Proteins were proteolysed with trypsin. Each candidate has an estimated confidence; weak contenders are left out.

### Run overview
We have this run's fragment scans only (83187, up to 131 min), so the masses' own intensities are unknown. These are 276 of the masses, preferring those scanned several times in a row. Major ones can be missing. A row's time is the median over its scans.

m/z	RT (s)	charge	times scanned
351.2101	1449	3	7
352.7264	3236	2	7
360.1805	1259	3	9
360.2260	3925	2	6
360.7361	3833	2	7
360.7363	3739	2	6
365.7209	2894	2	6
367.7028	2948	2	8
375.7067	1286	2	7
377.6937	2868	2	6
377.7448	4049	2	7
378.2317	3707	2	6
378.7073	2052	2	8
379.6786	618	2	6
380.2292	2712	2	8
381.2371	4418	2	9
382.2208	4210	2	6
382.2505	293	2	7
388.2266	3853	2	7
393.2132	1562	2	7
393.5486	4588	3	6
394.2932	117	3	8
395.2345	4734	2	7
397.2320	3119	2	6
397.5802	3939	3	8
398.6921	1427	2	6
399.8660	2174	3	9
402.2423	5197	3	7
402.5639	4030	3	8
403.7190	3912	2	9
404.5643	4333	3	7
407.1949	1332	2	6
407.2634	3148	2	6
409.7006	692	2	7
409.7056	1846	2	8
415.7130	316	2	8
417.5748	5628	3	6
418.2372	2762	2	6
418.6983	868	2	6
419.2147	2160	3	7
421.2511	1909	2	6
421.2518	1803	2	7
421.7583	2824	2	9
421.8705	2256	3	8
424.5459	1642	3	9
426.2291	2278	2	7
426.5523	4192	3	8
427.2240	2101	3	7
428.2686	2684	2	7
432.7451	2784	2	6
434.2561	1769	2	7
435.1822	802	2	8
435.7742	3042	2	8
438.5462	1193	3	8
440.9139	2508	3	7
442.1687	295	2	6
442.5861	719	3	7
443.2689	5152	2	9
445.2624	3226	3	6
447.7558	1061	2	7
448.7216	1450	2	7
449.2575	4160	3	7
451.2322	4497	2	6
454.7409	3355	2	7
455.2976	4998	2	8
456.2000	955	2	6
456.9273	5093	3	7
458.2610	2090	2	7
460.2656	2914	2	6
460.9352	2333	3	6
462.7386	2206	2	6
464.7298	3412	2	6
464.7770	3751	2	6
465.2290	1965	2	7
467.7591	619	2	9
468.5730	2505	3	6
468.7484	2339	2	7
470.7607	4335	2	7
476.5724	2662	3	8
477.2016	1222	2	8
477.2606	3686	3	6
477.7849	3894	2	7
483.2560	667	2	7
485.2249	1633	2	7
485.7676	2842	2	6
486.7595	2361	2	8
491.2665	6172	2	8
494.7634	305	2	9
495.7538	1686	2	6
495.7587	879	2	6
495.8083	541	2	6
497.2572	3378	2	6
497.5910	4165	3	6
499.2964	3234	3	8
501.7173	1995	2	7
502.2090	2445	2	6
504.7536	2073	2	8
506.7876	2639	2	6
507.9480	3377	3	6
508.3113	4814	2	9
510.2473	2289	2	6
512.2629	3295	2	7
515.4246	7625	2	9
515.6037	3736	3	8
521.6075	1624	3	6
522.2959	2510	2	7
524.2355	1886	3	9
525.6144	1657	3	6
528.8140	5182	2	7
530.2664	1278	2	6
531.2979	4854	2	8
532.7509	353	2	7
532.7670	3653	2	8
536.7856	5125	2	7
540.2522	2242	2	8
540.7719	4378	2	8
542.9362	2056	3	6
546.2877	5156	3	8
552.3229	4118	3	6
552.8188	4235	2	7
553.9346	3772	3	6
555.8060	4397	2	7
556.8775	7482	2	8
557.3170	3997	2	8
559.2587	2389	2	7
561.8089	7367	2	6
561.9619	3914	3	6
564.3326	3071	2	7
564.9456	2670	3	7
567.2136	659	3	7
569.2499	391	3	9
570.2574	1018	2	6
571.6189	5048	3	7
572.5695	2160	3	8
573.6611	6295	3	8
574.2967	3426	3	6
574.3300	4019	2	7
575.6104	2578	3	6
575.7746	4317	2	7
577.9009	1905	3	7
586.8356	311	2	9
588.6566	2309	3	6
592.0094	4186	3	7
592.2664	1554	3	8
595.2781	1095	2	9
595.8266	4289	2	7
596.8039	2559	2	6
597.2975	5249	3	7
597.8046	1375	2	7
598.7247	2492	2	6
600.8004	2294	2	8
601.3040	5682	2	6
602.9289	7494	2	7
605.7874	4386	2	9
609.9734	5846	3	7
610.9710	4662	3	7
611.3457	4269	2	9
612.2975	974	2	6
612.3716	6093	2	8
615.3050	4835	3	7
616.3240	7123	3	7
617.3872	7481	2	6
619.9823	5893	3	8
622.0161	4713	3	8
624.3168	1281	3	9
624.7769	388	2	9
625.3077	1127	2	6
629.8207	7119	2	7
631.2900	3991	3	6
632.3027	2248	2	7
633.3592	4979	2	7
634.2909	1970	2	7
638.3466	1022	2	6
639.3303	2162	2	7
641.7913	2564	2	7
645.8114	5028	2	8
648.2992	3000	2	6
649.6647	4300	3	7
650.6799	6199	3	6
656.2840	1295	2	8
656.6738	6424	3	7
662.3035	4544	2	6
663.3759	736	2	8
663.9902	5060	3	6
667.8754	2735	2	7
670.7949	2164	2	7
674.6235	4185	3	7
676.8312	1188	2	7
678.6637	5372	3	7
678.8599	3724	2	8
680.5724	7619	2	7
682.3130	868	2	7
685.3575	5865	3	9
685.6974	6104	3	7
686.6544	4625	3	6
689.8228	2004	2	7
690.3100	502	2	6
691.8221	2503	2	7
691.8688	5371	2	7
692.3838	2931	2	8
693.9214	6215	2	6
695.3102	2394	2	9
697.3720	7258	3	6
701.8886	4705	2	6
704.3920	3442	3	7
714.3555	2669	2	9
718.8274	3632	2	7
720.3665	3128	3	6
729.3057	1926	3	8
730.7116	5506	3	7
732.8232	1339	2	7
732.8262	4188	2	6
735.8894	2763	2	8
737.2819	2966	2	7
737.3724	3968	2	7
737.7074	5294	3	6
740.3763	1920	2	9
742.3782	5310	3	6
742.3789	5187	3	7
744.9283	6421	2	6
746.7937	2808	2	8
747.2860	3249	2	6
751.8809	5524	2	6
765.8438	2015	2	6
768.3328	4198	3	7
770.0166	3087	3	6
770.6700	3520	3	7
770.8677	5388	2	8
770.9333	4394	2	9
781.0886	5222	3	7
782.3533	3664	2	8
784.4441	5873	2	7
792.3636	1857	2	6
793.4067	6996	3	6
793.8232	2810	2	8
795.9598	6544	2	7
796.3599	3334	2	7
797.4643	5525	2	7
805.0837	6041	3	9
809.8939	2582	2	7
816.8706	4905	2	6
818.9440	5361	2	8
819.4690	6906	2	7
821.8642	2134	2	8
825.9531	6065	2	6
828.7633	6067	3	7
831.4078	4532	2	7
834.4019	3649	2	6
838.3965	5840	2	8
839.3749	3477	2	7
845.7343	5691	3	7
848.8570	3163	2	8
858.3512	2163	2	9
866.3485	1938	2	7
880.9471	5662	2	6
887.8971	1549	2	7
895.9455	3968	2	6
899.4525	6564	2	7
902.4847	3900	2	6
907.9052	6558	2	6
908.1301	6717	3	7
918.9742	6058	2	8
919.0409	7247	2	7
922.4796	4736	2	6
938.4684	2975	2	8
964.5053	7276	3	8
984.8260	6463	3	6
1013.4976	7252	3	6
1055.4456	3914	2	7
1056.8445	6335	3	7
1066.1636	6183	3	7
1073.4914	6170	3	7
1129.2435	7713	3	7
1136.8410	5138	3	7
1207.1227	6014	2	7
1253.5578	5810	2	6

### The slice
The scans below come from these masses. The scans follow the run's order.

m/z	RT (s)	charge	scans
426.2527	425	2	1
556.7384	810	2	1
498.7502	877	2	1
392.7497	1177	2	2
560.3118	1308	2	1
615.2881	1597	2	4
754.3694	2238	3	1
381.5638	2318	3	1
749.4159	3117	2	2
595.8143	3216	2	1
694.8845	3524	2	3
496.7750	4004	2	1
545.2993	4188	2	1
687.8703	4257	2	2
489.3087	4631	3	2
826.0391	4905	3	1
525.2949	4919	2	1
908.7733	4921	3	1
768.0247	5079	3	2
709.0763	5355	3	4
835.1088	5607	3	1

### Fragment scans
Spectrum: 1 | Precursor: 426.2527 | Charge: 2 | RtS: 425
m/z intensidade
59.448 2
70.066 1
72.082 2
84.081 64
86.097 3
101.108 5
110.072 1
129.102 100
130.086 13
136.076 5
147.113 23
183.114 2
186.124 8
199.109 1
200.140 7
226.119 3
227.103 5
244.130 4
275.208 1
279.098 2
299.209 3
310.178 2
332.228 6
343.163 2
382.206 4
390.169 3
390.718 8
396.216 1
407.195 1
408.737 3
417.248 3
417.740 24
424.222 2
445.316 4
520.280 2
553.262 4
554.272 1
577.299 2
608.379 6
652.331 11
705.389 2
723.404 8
Assigned peaks: 147.11 y1 +K | 275.21 y2 +K | 332.23 y3 +G | 445.32 y4 +L | 608.38 y5 +Y | 723.40 y6 +D | 244.13 b2 +KD | 407.20 b3 +Y | 520.28 b4 +L | 577.30 b5 +G | 705.39 b6 +K | 129.10 y1-H2O | 130.09 y1-NH3 | 226.12 b2-H2O | 227.10 b2-NH3 | 390.17 b3-NH3 | 101.11 a1 | 417.25 precursor-H2O²⁺ | 417.74 precursor-NH3²⁺ | 299.21 internal LGK | 84.08 imm. K-NH3 | 86.10 imm. L/I | 136.08 imm. Y
Possible peptides:
#1 KDYLGKK [0.99]

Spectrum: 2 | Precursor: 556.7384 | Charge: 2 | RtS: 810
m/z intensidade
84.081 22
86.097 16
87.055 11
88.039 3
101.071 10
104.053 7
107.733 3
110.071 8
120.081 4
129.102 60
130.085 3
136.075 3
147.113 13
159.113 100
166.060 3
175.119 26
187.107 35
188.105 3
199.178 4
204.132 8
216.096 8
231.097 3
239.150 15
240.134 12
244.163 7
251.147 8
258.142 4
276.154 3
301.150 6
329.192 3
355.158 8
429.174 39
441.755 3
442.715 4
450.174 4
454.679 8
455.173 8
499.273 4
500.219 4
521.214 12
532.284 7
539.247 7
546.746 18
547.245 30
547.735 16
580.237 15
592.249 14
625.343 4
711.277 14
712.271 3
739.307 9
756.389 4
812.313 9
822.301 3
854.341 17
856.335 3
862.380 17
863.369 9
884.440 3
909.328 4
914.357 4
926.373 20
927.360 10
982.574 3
Assigned peaks: 147.11 y1 +K | 204.13 y2 +G | 580.24 y5 +NM(+15.99)D | 711.28 y6 +M | 812.31 y7 +T | 926.37 y8 +N | 187.11 b2 +SV | 301.15 b3 +N | 909.33 b8 | 129.10 y1-H2O | 130.09 y1-NH3 | 454.68 y8-H2O²⁺ | 455.17 y8-NH3²⁺ | 159.11 a2 | 547.74 precursor-H2O²⁺ | 84.08 imm. K-NH3 | 87.06 imm. N | 88.04 imm. D | 104.05 imm. M
Possible peptides:
#1 SVNTMNM(+15.99)DGK [0.98]

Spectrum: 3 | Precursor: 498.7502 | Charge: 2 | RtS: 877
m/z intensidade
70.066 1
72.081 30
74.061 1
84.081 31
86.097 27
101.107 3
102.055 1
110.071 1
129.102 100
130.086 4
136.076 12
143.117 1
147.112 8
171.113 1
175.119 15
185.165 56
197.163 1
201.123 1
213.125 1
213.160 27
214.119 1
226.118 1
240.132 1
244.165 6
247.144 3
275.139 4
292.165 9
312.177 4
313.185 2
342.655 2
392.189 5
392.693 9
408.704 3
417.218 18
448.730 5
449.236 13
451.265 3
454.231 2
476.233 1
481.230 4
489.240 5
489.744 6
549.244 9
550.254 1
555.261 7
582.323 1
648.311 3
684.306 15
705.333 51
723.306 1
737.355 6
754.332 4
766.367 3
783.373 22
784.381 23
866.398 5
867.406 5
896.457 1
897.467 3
Assigned peaks: 175.12 y1 +R | 549.24 y4 +VC(+57.02)D | 648.31 y5 +V | 705.33 y6 +G | 417.22 y7²⁺ +K | 292.17 b2 +YK | 408.70 y7-NH3²⁺ | 275.14 b2-NH3 | 489.74 precursor-H2O²⁺ | 72.08 imm. V | 84.08 imm. K-NH3 | 101.11 imm. K | 136.08 imm. Y
Possible peptides:
#1 YKGVVC(+57.02)DR [0.99]

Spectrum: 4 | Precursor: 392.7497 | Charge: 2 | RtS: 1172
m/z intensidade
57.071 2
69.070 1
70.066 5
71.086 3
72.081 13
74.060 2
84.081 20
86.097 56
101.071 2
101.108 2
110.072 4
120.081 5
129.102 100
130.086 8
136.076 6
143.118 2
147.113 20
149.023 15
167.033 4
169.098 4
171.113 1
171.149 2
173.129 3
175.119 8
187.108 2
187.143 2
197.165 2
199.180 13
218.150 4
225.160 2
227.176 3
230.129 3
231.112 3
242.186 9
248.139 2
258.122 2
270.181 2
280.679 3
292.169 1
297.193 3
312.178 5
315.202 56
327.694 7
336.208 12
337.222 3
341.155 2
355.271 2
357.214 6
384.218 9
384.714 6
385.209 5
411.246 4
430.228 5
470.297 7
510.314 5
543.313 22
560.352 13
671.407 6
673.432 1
Assigned peaks: 147.11 y1 +K | 218.15 y2 +A | 315.20 y3 +P | 430.23 y4 +D | 543.31 y5 +I | 671.41 y6 +K | 336.21 y6²⁺ | 242.19 b2 +IK | 355.27 b3 +I | 470.30 b4 +D | 129.10 y1-H2O | 130.09 y1-NH3 | 297.19 y3-H2O | 327.69 y6-NH3²⁺ | 225.16 b2-NH3 | 169.10 internal PA | 357.21 internal KID | 70.07 imm. P | 84.08 imm. K-NH3 | 86.10 imm. L/I | 101.11 imm. K
Possible peptides:
#1 IKIDPAK [0.99]

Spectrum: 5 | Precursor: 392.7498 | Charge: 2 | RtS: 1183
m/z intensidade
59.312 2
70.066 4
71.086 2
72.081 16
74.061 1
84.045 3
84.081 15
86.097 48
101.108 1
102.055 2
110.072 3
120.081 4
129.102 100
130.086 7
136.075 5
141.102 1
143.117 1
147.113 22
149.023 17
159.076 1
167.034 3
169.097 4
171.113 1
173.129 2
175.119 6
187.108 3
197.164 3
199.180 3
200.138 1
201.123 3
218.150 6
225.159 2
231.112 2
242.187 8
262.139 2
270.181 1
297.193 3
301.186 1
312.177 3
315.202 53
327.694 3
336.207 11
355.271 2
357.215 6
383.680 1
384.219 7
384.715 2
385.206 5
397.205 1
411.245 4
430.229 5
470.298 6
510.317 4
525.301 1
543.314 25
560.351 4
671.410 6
Same precursor as scan 4 and at about the same time. Recurring here: scan 4's b4, y1, y2, y3, y4, y5, y6 and y6²⁺.
Assigned peaks: 147.11 y1 +K | 218.15 y2 +A | 315.20 y3 +P | 430.23 y4 +D | 543.31 y5 +I | 671.41 y6 +K | 336.21 y6²⁺ | 242.19 b2 +IK | 355.27 b3 +I | 470.30 b4 +D | 129.10 y1-H2O | 130.09 y1-NH3 | 200.14 y2-H2O | 201.12 y2-NH3 | 297.19 y3-H2O | 525.30 y5-H2O | 327.69 y6-NH3²⁺ | 225.16 b2-NH3 | 141.10 internal PA-CO | 169.10 internal PA | 357.22 internal KID | 70.07 imm. P | 84.08 imm. K-NH3 | 86.10 imm. L/I | 101.11 imm. K
Possible peptides:
#1 IKIDPAK [0.99]

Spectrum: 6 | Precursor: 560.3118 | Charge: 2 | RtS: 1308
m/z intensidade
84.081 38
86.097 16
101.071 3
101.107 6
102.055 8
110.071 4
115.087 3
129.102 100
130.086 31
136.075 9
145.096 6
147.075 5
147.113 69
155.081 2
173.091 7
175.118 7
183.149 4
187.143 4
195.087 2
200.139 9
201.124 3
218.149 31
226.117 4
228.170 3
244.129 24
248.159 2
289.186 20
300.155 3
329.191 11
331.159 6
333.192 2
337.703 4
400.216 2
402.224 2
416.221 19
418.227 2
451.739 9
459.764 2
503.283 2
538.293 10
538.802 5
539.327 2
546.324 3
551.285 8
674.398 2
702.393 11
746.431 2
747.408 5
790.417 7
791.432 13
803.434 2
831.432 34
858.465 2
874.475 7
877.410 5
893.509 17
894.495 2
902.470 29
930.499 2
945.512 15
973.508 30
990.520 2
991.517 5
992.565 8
Assigned peaks: 147.11 y1 +K | 218.15 y2 +A | 289.19 y3 +A | 418.23 y4 +E | 791.43 y7 +PLY | 173.09 b2 +TA | 329.19 b3 +R | 539.33 b5 +PL | 702.39 b6 +Y | 831.43 b7 +E | 416.22 b7²⁺ | 902.47 b8 +A | 451.74 b8²⁺ | 973.51 b9 +A | 129.10 y1-H2O | 130.09 y1-NH3 | 200.14 y2-H2O | 201.12 y2-NH3 | 400.22 y4-H2O | 930.50 y8-NH3 | 155.08 b2-H2O | 145.10 a2 | 674.40 a6 | 803.43 a7 | 874.48 a8 | 945.51 a9 | 84.08 imm. K-NH3 | 86.10 imm. L/I | 101.11 imm. K | 102.06 imm. E | 136.08 imm. Y
Possible peptides:
#1 TARPLYEAAK [0.99]

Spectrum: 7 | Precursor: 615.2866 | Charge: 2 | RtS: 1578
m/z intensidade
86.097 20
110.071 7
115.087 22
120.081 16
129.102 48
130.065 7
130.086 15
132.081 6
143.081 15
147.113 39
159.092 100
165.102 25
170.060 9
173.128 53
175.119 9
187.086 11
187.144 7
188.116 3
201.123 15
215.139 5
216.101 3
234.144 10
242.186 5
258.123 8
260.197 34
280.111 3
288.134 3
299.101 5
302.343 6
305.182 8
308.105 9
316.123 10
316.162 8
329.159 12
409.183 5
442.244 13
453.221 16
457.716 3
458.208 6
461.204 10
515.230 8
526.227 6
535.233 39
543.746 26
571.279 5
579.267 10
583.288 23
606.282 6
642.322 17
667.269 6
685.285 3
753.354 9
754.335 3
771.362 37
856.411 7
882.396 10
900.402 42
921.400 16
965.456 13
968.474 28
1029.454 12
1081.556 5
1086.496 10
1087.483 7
Assigned peaks: 147.11 y1 +K | 685.29 y5 | 457.72 y7²⁺ +TK | 1029.45 y8 +D | 515.23 y8²⁺ | 201.12 b2 +SI | 129.10 y1-H2O | 130.09 y1-NH3 | 667.27 y5-H2O | 965.46 y8-CH4SO | 329.16 b6-NH3²⁺ | 173.13 a2 | 583.29 precursor-CH4SO²⁺ | 606.28 precursor-H2O²⁺ | 86.10 imm. L/I | 120.08 imm. F
Possible peptides:
#1 SIDTKEDFM(+15.99)K [0.85]

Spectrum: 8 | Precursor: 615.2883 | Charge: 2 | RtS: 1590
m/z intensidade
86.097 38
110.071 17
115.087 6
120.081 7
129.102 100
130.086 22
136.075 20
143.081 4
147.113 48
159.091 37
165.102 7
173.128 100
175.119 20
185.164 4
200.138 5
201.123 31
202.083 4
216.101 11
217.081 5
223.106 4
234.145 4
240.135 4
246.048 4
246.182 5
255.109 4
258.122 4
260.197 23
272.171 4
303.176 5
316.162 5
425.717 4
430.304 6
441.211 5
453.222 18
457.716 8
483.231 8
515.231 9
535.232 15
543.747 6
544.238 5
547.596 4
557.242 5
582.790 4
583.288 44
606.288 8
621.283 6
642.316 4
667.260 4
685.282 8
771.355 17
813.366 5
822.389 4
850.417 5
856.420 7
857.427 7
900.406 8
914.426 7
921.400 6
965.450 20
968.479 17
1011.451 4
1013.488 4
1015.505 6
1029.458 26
The same precursor as scan 7 and at about the same time. The peaks in common include that scan's b2, y1, y5, y7²⁺, y8 and y8²⁺.
Assigned peaks: 147.11 y1 +K | 441.21 y3 +FM(+15.99) | 685.28 y5 +ED | 914.43 y7 +TK | 457.72 y7²⁺ | 1029.46 y8 +D | 515.23 y8²⁺ | 201.12 b2 +SI | 129.10 y1-H2O | 130.09 y1-NH3 | 621.28 y5-CH4SO | 425.72 y7-CH4SO²⁺ | 965.45 y8-CH4SO | 1011.45 y8-H2O | 483.23 y8-CH4SO²⁺ | 771.36 b7-H2O | 173.13 a2 | 583.29 precursor-CH4SO²⁺ | 606.29 precursor-H2O²⁺ | 86.10 imm. L/I | 120.08 imm. F
Possible peptides:
#1 SIDTKEDFM(+15.99)K [0.98]

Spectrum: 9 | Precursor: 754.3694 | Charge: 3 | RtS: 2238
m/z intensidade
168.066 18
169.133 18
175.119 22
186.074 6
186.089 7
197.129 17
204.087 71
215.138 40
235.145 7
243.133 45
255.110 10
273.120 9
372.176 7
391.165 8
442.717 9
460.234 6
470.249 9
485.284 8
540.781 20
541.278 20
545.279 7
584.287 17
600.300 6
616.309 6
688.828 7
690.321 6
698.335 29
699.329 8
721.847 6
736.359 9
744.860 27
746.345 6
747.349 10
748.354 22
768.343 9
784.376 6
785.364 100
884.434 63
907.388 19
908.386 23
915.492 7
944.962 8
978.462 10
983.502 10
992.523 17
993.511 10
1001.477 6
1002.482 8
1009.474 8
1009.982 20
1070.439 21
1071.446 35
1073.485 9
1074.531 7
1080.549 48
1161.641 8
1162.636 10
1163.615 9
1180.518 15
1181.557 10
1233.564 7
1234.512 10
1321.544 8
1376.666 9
Assigned peaks: 175.12 y1 +R | 470.25 y4 +SAH | 584.29 y5 +N | 698.34 y6 +N | 785.36 y7 +S | 884.43 y8 +V | 442.72 y8²⁺ | 983.50 y9 +V | 1080.55 y10 +P | 540.78 y10²⁺ | 944.96 y17²⁺ | 1009.47 y18²⁺ +E | 243.13 b2 +IE | 372.18 b3 +E | 1180.52 b10 | 1376.67 b12 +PV | 688.83 b12²⁺ | 768.34 y7-NH3 | 1163.62 y11-H2O | 215.14 a2 | 748.35 precursor-NH3³⁺ | 169.13 internal PV-CO | 197.13 internal PV | 255.11 internal NSA-H2O | 273.12 internal NSA | 541.28 y10²⁺+i | 1009.98 y18²⁺+i
Possible peptides:
#1 IEEDYAKTETPVVSNNSAHR with an M+1 precursor [0.99]

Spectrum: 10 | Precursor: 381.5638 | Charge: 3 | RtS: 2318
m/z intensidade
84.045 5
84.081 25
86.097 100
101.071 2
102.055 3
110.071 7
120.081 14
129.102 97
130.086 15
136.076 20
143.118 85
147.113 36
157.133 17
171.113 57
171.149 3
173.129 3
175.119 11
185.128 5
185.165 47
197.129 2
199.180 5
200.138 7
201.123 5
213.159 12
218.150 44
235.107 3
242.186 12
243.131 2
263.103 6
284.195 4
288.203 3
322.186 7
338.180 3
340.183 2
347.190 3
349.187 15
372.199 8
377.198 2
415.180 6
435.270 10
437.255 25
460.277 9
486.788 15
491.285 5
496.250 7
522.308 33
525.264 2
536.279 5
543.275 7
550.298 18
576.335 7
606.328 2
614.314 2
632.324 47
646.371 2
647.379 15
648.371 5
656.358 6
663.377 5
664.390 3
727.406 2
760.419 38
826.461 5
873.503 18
Assigned peaks: 147.11 y1 +K | 218.15 y2 +A | 347.19 y3 +E | 460.28 y4 +L | 632.32 y6 +GD | 760.42 y7 +K | 873.50 y8 +L | 437.26 y8²⁺ | 486.79 y9²⁺ +V | 522.31 y10²⁺ +A | 171.11 b2 +VA | 129.10 y1-H2O | 130.09 y1-NH3 | 200.14 y2-H2O | 201.12 y2-NH3 | 614.31 y6-H2O | 372.20 y7-NH3²⁺ | 143.12 a2 | 242.19 a3 | 185.17 internal VL-CO | 213.16 internal VL | 243.13 internal LE | 284.20 internal AVL | 415.18 internal GDLE | 84.05 imm. E-H2O | 84.08 imm. K-NH3 | 86.10 imm. L/I | 102.06 imm. E
Possible peptides:
#1 VAVLKGDLEAK [0.99]

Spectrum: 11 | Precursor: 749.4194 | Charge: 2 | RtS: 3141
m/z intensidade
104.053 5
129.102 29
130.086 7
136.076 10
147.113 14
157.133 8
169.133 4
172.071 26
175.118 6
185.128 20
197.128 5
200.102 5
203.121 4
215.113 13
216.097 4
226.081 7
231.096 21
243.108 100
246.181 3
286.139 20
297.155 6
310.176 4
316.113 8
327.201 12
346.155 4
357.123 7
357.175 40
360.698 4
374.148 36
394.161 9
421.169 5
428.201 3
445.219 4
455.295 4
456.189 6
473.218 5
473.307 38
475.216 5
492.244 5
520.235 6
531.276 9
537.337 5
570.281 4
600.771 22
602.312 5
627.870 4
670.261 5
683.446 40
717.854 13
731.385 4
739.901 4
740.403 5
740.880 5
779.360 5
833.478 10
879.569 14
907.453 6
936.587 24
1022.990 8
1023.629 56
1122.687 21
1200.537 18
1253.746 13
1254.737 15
Assigned peaks: -
Possible peptides: not identified
Seems to contain ions of: NGAMVSGPVPLPTKK (2+, m/z 748.42): 147.11 y1 | 172.07 b2 | 243.11 b3 | 374.15 b4 | 473.22 b5 | 473.31 y4 | 683.45 y6 | 879.57 y8 | 936.59 y9 | 1122.69 y11

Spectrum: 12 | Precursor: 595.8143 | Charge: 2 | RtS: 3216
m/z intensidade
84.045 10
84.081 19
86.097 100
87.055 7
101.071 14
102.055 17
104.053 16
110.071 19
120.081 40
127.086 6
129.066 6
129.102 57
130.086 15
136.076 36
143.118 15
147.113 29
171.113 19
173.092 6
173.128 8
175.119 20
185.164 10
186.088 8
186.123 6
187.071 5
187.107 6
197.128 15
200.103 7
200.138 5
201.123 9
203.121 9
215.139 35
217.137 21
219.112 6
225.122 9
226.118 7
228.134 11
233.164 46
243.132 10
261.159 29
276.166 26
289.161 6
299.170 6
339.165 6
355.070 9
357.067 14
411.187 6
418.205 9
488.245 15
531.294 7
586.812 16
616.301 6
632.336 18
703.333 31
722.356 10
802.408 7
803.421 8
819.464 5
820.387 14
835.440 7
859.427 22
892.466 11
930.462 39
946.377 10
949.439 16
Assigned peaks: 175.12 y1 +R | 276.17 y2 +T | 488.25 y4 +PD | 616.30 y5 +Q | 703.33 y6 +S | 802.41 y7 +V | 859.43 y8 +G | 930.46 y9 +A | 261.16 b2 +LF | 233.16 a2 | 586.81 precursor-H2O²⁺ | 228.13 internal AGV | 84.05 imm. Q-NH3 | 86.10 imm. L/I | 101.07 imm. Q | 120.08 imm. F
Possible peptides:
#1 LFAGVSQPDTR [0.99]

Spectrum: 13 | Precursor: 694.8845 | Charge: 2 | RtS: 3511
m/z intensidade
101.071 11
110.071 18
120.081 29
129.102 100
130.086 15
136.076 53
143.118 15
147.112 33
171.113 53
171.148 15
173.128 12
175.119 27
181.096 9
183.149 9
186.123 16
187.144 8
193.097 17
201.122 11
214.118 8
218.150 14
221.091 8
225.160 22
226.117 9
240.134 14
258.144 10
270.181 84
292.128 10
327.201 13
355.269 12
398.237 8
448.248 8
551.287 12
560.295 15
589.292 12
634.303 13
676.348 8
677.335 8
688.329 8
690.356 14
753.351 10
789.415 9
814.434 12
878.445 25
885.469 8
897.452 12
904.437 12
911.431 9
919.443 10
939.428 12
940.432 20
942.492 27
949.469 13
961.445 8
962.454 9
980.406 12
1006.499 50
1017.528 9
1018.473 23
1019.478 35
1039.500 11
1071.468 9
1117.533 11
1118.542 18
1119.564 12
Assigned peaks: 147.11 y1 +K | 218.15 y2 +A | 878.45 y9 | 949.47 y10 +A | 1006.50 y11 +G | 560.30 y12²⁺ +I | 270.18 b3 +VGI | 130.09 y1-NH3 | 201.12 y2-NH3 | 942.49 y11-CH4SO | 551.29 y12-H2O²⁺ | 129.10 a2 | 101.07 imm. Q
Possible peptides:
#1 VGIIGAGTM(+15.99)GQGIAK [0.90]

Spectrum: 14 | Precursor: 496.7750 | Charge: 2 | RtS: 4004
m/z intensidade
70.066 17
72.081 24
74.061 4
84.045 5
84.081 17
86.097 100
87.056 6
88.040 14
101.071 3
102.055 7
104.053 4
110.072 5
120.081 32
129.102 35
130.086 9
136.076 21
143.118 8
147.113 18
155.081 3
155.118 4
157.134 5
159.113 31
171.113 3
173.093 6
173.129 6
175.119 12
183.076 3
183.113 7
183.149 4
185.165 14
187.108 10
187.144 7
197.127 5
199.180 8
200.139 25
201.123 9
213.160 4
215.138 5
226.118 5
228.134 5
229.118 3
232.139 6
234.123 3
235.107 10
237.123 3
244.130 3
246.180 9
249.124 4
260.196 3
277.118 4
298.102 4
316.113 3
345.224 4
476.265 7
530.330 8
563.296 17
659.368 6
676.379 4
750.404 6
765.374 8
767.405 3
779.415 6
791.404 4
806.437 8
Assigned peaks: 147.11 y1 +K | 530.33 y5 | 659.37 y6 +E | 806.44 y7 +F | 187.11 b2 +SV | 129.10 y1-H2O | 130.09 y1-NH3 | 200.14 y2-H2O | 201.12 y2-NH3 | 159.11 a2 | 72.08 imm. V | 84.05 imm. E-H2O | 84.08 imm. K-NH3 | 86.10 imm. L/I | 101.07 imm. Q | 102.06 imm. E | 120.08 imm. F
Possible peptides:
#1 SVFEALQAK [0.98]

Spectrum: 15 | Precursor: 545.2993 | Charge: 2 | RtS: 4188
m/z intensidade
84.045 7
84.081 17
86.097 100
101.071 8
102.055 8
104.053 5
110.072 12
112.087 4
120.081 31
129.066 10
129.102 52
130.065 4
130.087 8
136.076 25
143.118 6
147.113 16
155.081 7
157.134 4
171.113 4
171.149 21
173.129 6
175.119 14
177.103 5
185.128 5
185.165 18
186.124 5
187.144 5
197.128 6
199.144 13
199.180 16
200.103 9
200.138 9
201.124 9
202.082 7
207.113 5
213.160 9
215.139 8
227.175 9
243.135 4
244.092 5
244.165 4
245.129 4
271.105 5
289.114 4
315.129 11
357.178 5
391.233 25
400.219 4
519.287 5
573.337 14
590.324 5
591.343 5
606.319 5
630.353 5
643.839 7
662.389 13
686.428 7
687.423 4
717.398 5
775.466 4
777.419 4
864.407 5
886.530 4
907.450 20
Assigned peaks: 147.11 y1 +K | 391.23 y3 +PF | 662.39 y6 +ATV | 775.47 y7 +I | 129.07 b2 +AG | 200.10 b3 +A | 315.13 b4 +D | 129.10 y1-H2O | 130.09 y1-NH3 | 573.34 y5-H2O | 101.07 a2 | 244.09 internal GAD | 357.18 internal GADI | 84.08 imm. K-NH3 | 86.10 imm. L/I | 120.08 imm. F
Possible peptides:
#1 AGADIATVPFK [0.99]

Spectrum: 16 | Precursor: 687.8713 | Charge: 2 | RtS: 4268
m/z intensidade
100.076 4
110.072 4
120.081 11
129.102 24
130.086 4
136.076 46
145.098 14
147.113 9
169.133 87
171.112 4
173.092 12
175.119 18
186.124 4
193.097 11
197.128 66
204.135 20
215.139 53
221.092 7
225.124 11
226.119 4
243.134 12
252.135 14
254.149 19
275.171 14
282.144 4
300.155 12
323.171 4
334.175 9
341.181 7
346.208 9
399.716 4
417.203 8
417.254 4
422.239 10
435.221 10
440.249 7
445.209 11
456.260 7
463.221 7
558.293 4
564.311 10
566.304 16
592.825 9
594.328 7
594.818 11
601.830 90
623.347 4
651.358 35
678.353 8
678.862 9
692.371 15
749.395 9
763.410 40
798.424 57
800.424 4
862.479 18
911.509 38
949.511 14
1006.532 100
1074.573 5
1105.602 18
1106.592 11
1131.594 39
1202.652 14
Assigned peaks: 147.11 y1 +K | 204.14 y2 +G | 275.17 y3 +A | 346.21 y4 +A | 564.31 y6 +FA | 692.37 y7 +Q | 763.41 y8 +A | 1105.60 y12 | 1202.65 y13 +P | 601.83 y13²⁺ | 173.09 b2 +AT | 129.10 y1-H2O | 130.09 y1-NH3 | 186.12 y2-H2O | 592.83 y13-H2O²⁺ | 252.14 b3-H2O | 594.33 b7-H2O | 145.10 a2 | 678.86 precursor-H2O²⁺ | 440.25 internal PTGAI | 120.08 imm. F
Possible peptides:
#1 ATPTGAIAQFAAAGK [0.99]
Probable second peptide in the scan: EIGYLFGQYKR (2+, m/z 687.37): 175.12 y1 | 243.13 b2 | 300.16 b3 | 463.22 b4 | 651.36 y5 | 798.42 y6 | 911.51 y7 | 1074.57 y8 | 1131.59 y9

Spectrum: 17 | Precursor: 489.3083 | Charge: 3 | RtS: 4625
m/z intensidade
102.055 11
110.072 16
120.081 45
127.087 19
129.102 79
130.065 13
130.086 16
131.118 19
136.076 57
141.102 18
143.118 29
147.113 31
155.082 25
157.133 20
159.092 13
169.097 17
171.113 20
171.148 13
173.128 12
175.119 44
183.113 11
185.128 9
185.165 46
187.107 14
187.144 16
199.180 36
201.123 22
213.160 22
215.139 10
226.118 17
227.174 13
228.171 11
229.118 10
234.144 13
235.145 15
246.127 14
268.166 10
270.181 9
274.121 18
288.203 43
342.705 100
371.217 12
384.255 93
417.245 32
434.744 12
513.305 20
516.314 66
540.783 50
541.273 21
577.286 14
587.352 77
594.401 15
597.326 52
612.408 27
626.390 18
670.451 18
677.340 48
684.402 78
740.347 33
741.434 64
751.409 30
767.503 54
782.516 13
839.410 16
Assigned peaks: 175.12 y1 +R | 288.20 y2 +I | 417.25 y3 +E | 516.31 y4 +V | 587.35 y5 +A | 684.40 y6 +P | 342.71 y6²⁺ | 371.22 y7²⁺ +G | 228.17 b2 +VK | 612.41 b6 | 782.52 b8 +LG | 594.40 b6-H2O | 226.12 internal GPA | 268.17 internal LGP | 102.06 imm. E
Possible peptides:
#1 VKIVATLGPAVEIR [0.99]

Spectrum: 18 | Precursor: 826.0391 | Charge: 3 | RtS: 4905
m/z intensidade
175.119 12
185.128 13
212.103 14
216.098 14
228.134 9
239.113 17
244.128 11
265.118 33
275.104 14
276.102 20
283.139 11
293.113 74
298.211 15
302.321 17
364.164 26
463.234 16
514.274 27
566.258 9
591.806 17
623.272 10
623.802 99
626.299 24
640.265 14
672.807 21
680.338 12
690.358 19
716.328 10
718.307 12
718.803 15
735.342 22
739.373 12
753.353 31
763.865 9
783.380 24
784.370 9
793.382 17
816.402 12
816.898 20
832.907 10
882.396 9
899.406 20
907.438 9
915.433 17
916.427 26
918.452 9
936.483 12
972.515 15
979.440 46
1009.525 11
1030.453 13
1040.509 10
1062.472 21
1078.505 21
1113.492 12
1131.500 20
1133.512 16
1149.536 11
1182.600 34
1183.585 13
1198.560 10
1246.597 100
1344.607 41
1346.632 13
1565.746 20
Assigned peaks: 364.16 y3 +C(+57.02)GK | 463.23 y4 +V | 626.30 y5 +Y | 739.37 y6 +I | 899.41 y7 +C(+57.02) | 1062.47 y8 +Y | 1133.51 y9 +A | 1344.61 y11 +PN | 672.81 y11²⁺ | 239.11 b2 +TH | 640.27 b7 | 753.35 b8 +L | 916.43 b9 +Y | 1030.45 b10 +N | 1131.50 b11 +T | 566.26 b11²⁺ | 882.40 y7-NH3 | 735.34 b8-H2O | 1113.49 b11-H2O | 216.10 internal AGS | 283.14 internal PNA
Possible peptides:
#1 THADAGSLYNTPNAYC(+57.02)IYVC(+57.02)GK with an M+1 precursor [0.99]

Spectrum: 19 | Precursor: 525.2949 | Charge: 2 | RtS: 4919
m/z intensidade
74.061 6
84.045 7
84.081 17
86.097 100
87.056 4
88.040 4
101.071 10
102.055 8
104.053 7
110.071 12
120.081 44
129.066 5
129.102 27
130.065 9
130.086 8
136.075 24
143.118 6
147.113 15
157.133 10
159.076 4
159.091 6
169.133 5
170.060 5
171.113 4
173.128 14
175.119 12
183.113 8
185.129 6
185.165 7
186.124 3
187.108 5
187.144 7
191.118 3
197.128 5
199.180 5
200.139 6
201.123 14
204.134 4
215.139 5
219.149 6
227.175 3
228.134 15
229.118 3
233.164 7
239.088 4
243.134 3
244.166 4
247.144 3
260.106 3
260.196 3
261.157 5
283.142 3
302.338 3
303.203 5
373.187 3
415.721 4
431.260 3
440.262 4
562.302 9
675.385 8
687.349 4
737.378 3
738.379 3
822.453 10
Assigned peaks: 147.11 y1 +K | 204.13 y2 +G | 303.20 y3 +V | 431.26 y4 +Q | 562.30 y5 +M | 675.39 y6 +L | 822.45 y7 +F | 129.07 b2 +GA | 228.13 b3 +V | 129.10 y1-H2O | 130.09 y1-NH3 | 186.12 y2-H2O | 187.11 y2-NH3 | 101.07 a2 | 200.14 a3 | 143.12 internal AV-CO | 171.11 internal AV | 219.15 internal VF-CO | 233.16 internal FL-CO | 247.14 internal VF | 260.11 internal MQ | 261.16 internal FL | 373.19 internal LMQ | 84.05 imm. Q-NH3 | 84.08 imm. K-NH3 | 86.10 imm. L/I | 104.05 imm. M | 120.08 imm. F
Possible peptides:
#1 GAVFLMQVGK [0.99]

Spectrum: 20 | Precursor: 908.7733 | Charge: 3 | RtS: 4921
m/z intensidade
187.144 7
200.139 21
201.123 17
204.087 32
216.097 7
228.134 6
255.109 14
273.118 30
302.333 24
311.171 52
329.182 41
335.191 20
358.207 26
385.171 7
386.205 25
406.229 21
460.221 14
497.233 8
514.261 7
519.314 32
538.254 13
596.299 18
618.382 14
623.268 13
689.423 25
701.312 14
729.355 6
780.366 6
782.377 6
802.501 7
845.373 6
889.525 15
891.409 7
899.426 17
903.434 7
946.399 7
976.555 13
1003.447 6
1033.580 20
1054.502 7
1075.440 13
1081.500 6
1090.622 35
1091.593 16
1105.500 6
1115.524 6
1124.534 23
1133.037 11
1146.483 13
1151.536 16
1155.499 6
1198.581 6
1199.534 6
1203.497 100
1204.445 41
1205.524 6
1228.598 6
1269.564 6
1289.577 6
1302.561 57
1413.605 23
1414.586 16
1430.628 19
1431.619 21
Assigned peaks: 335.19 y3 +STK | 406.23 y4 +A | 519.31 y5 +L | 618.38 y6 +V | 689.42 y7 +A | 802.50 y8 +L | 889.53 y9 +S | 976.56 y10 +S | 1033.58 y11 +G | 1090.62 y12 +G | 1133.04 y24²⁺ | 1198.58 y25²⁺ +M | 201.12 b2 +VT | 329.18 b3 +Q | 460.22 b4 +M | 729.36 b7 +PTA | 903.43 y19-H2O²⁺ | 1124.53 y24-NH3²⁺ | 311.17 b3-H2O | 385.17 internal PTAD
Possible peptides:
#1 VTQMPTADGSTTNSENGGSSLAVLASTK [0.99]

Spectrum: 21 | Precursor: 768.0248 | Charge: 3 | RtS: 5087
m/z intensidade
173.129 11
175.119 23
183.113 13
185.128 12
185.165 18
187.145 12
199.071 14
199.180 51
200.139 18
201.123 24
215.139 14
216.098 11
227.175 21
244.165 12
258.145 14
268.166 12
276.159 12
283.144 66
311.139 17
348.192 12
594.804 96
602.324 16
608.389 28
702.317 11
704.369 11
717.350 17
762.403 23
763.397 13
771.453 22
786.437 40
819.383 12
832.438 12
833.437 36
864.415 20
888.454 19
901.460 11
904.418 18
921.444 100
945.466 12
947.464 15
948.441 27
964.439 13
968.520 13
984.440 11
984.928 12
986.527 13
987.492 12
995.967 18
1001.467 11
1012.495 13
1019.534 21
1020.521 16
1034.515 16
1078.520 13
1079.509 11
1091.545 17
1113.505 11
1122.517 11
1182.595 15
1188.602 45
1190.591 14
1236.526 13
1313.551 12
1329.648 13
Assigned peaks: 276.16 y2 +EK | 762.40 y7 | 833.44 y8 +A | 1019.53 y10 +SV | 1182.60 y11 +Y | 1329.65 y12 +F | 995.97 y18²⁺ | 311.14 b2 +YF | 258.15 y2-H2O | 283.14 a2
Possible peptides:
#1 YFTDNTTEFYSVAGSVKDEK with an M+1 precursor [0.90]

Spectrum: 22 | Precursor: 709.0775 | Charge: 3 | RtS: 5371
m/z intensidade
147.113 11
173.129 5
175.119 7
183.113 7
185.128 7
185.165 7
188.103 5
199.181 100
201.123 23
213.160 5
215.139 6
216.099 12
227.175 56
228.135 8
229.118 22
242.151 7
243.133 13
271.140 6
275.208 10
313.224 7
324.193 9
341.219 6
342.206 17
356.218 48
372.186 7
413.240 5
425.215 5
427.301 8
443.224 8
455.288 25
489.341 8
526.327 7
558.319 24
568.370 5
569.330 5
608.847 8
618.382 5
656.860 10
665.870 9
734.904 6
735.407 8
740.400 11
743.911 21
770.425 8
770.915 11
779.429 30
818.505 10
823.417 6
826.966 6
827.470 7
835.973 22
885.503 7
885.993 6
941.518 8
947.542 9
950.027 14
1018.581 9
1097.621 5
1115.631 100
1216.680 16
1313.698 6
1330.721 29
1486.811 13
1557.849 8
Assigned peaks: -
Possible peptides: none found

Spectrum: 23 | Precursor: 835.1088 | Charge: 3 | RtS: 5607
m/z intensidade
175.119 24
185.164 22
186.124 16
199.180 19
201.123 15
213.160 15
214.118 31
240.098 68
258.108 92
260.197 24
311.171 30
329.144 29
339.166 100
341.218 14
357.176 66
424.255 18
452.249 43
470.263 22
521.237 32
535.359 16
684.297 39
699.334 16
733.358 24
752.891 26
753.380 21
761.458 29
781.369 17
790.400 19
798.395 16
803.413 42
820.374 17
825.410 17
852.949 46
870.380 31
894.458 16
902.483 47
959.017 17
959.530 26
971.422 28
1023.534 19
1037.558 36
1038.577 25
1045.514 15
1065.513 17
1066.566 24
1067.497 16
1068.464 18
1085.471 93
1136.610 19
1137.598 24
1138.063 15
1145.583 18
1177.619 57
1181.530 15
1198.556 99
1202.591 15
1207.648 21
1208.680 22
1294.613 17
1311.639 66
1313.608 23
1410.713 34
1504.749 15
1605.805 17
Assigned peaks: 260.20 y2 +IK | 535.36 y4 +KF | 761.46 y6 +PE | 1037.56 y8 +FE | 1137.60 y20²⁺ | 790.40 b8
Possible peptides:
#1 KVAAGAEYFQTQAVFEPEKFIK with an M+2 precursor [0.45]
#2 KVAAGAEYFQTQ(+0.98)AVFEPEKFIK with an M+1 precursor [0.05]

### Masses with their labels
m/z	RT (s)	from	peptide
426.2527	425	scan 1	KDYLGKK
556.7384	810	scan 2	SVNTMNM(+15.99)DGK
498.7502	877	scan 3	YKGVVC(+57.02)DR
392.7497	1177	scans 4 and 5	IKIDPAK
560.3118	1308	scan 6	TARPLYEAAK
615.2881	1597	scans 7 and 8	SIDTKEDFM(+15.99)K
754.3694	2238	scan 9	IEEDYAKTETPVVSNNSAHR with an M+1 precursor
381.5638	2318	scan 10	VAVLKGDLEAK
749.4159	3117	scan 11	unassigned
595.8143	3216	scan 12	LFAGVSQPDTR
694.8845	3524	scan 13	VGIIGAGTM(+15.99)GQGIAK
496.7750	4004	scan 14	SVFEALQAK
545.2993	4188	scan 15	AGADIATVPFK
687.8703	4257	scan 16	ATPTGAIAQFAAAGK
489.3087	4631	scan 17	VKIVATLGPAVEIR
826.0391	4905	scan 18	THADAGSLYNTPNAYC(+57.02)IYVC(+57.02)GK with an M+1 precursor
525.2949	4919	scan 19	GAVFLMQVGK
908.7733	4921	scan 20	VTQMPTADGSTTNSENGGSSLAVLASTK
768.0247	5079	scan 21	YFTDNTTEFYSVAGSVKDEK with an M+1 precursor
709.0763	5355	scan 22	unassigned
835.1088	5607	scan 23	KVAAGAEYFQTQAVFEPEKFIK with an M+2 precursor (only a guess)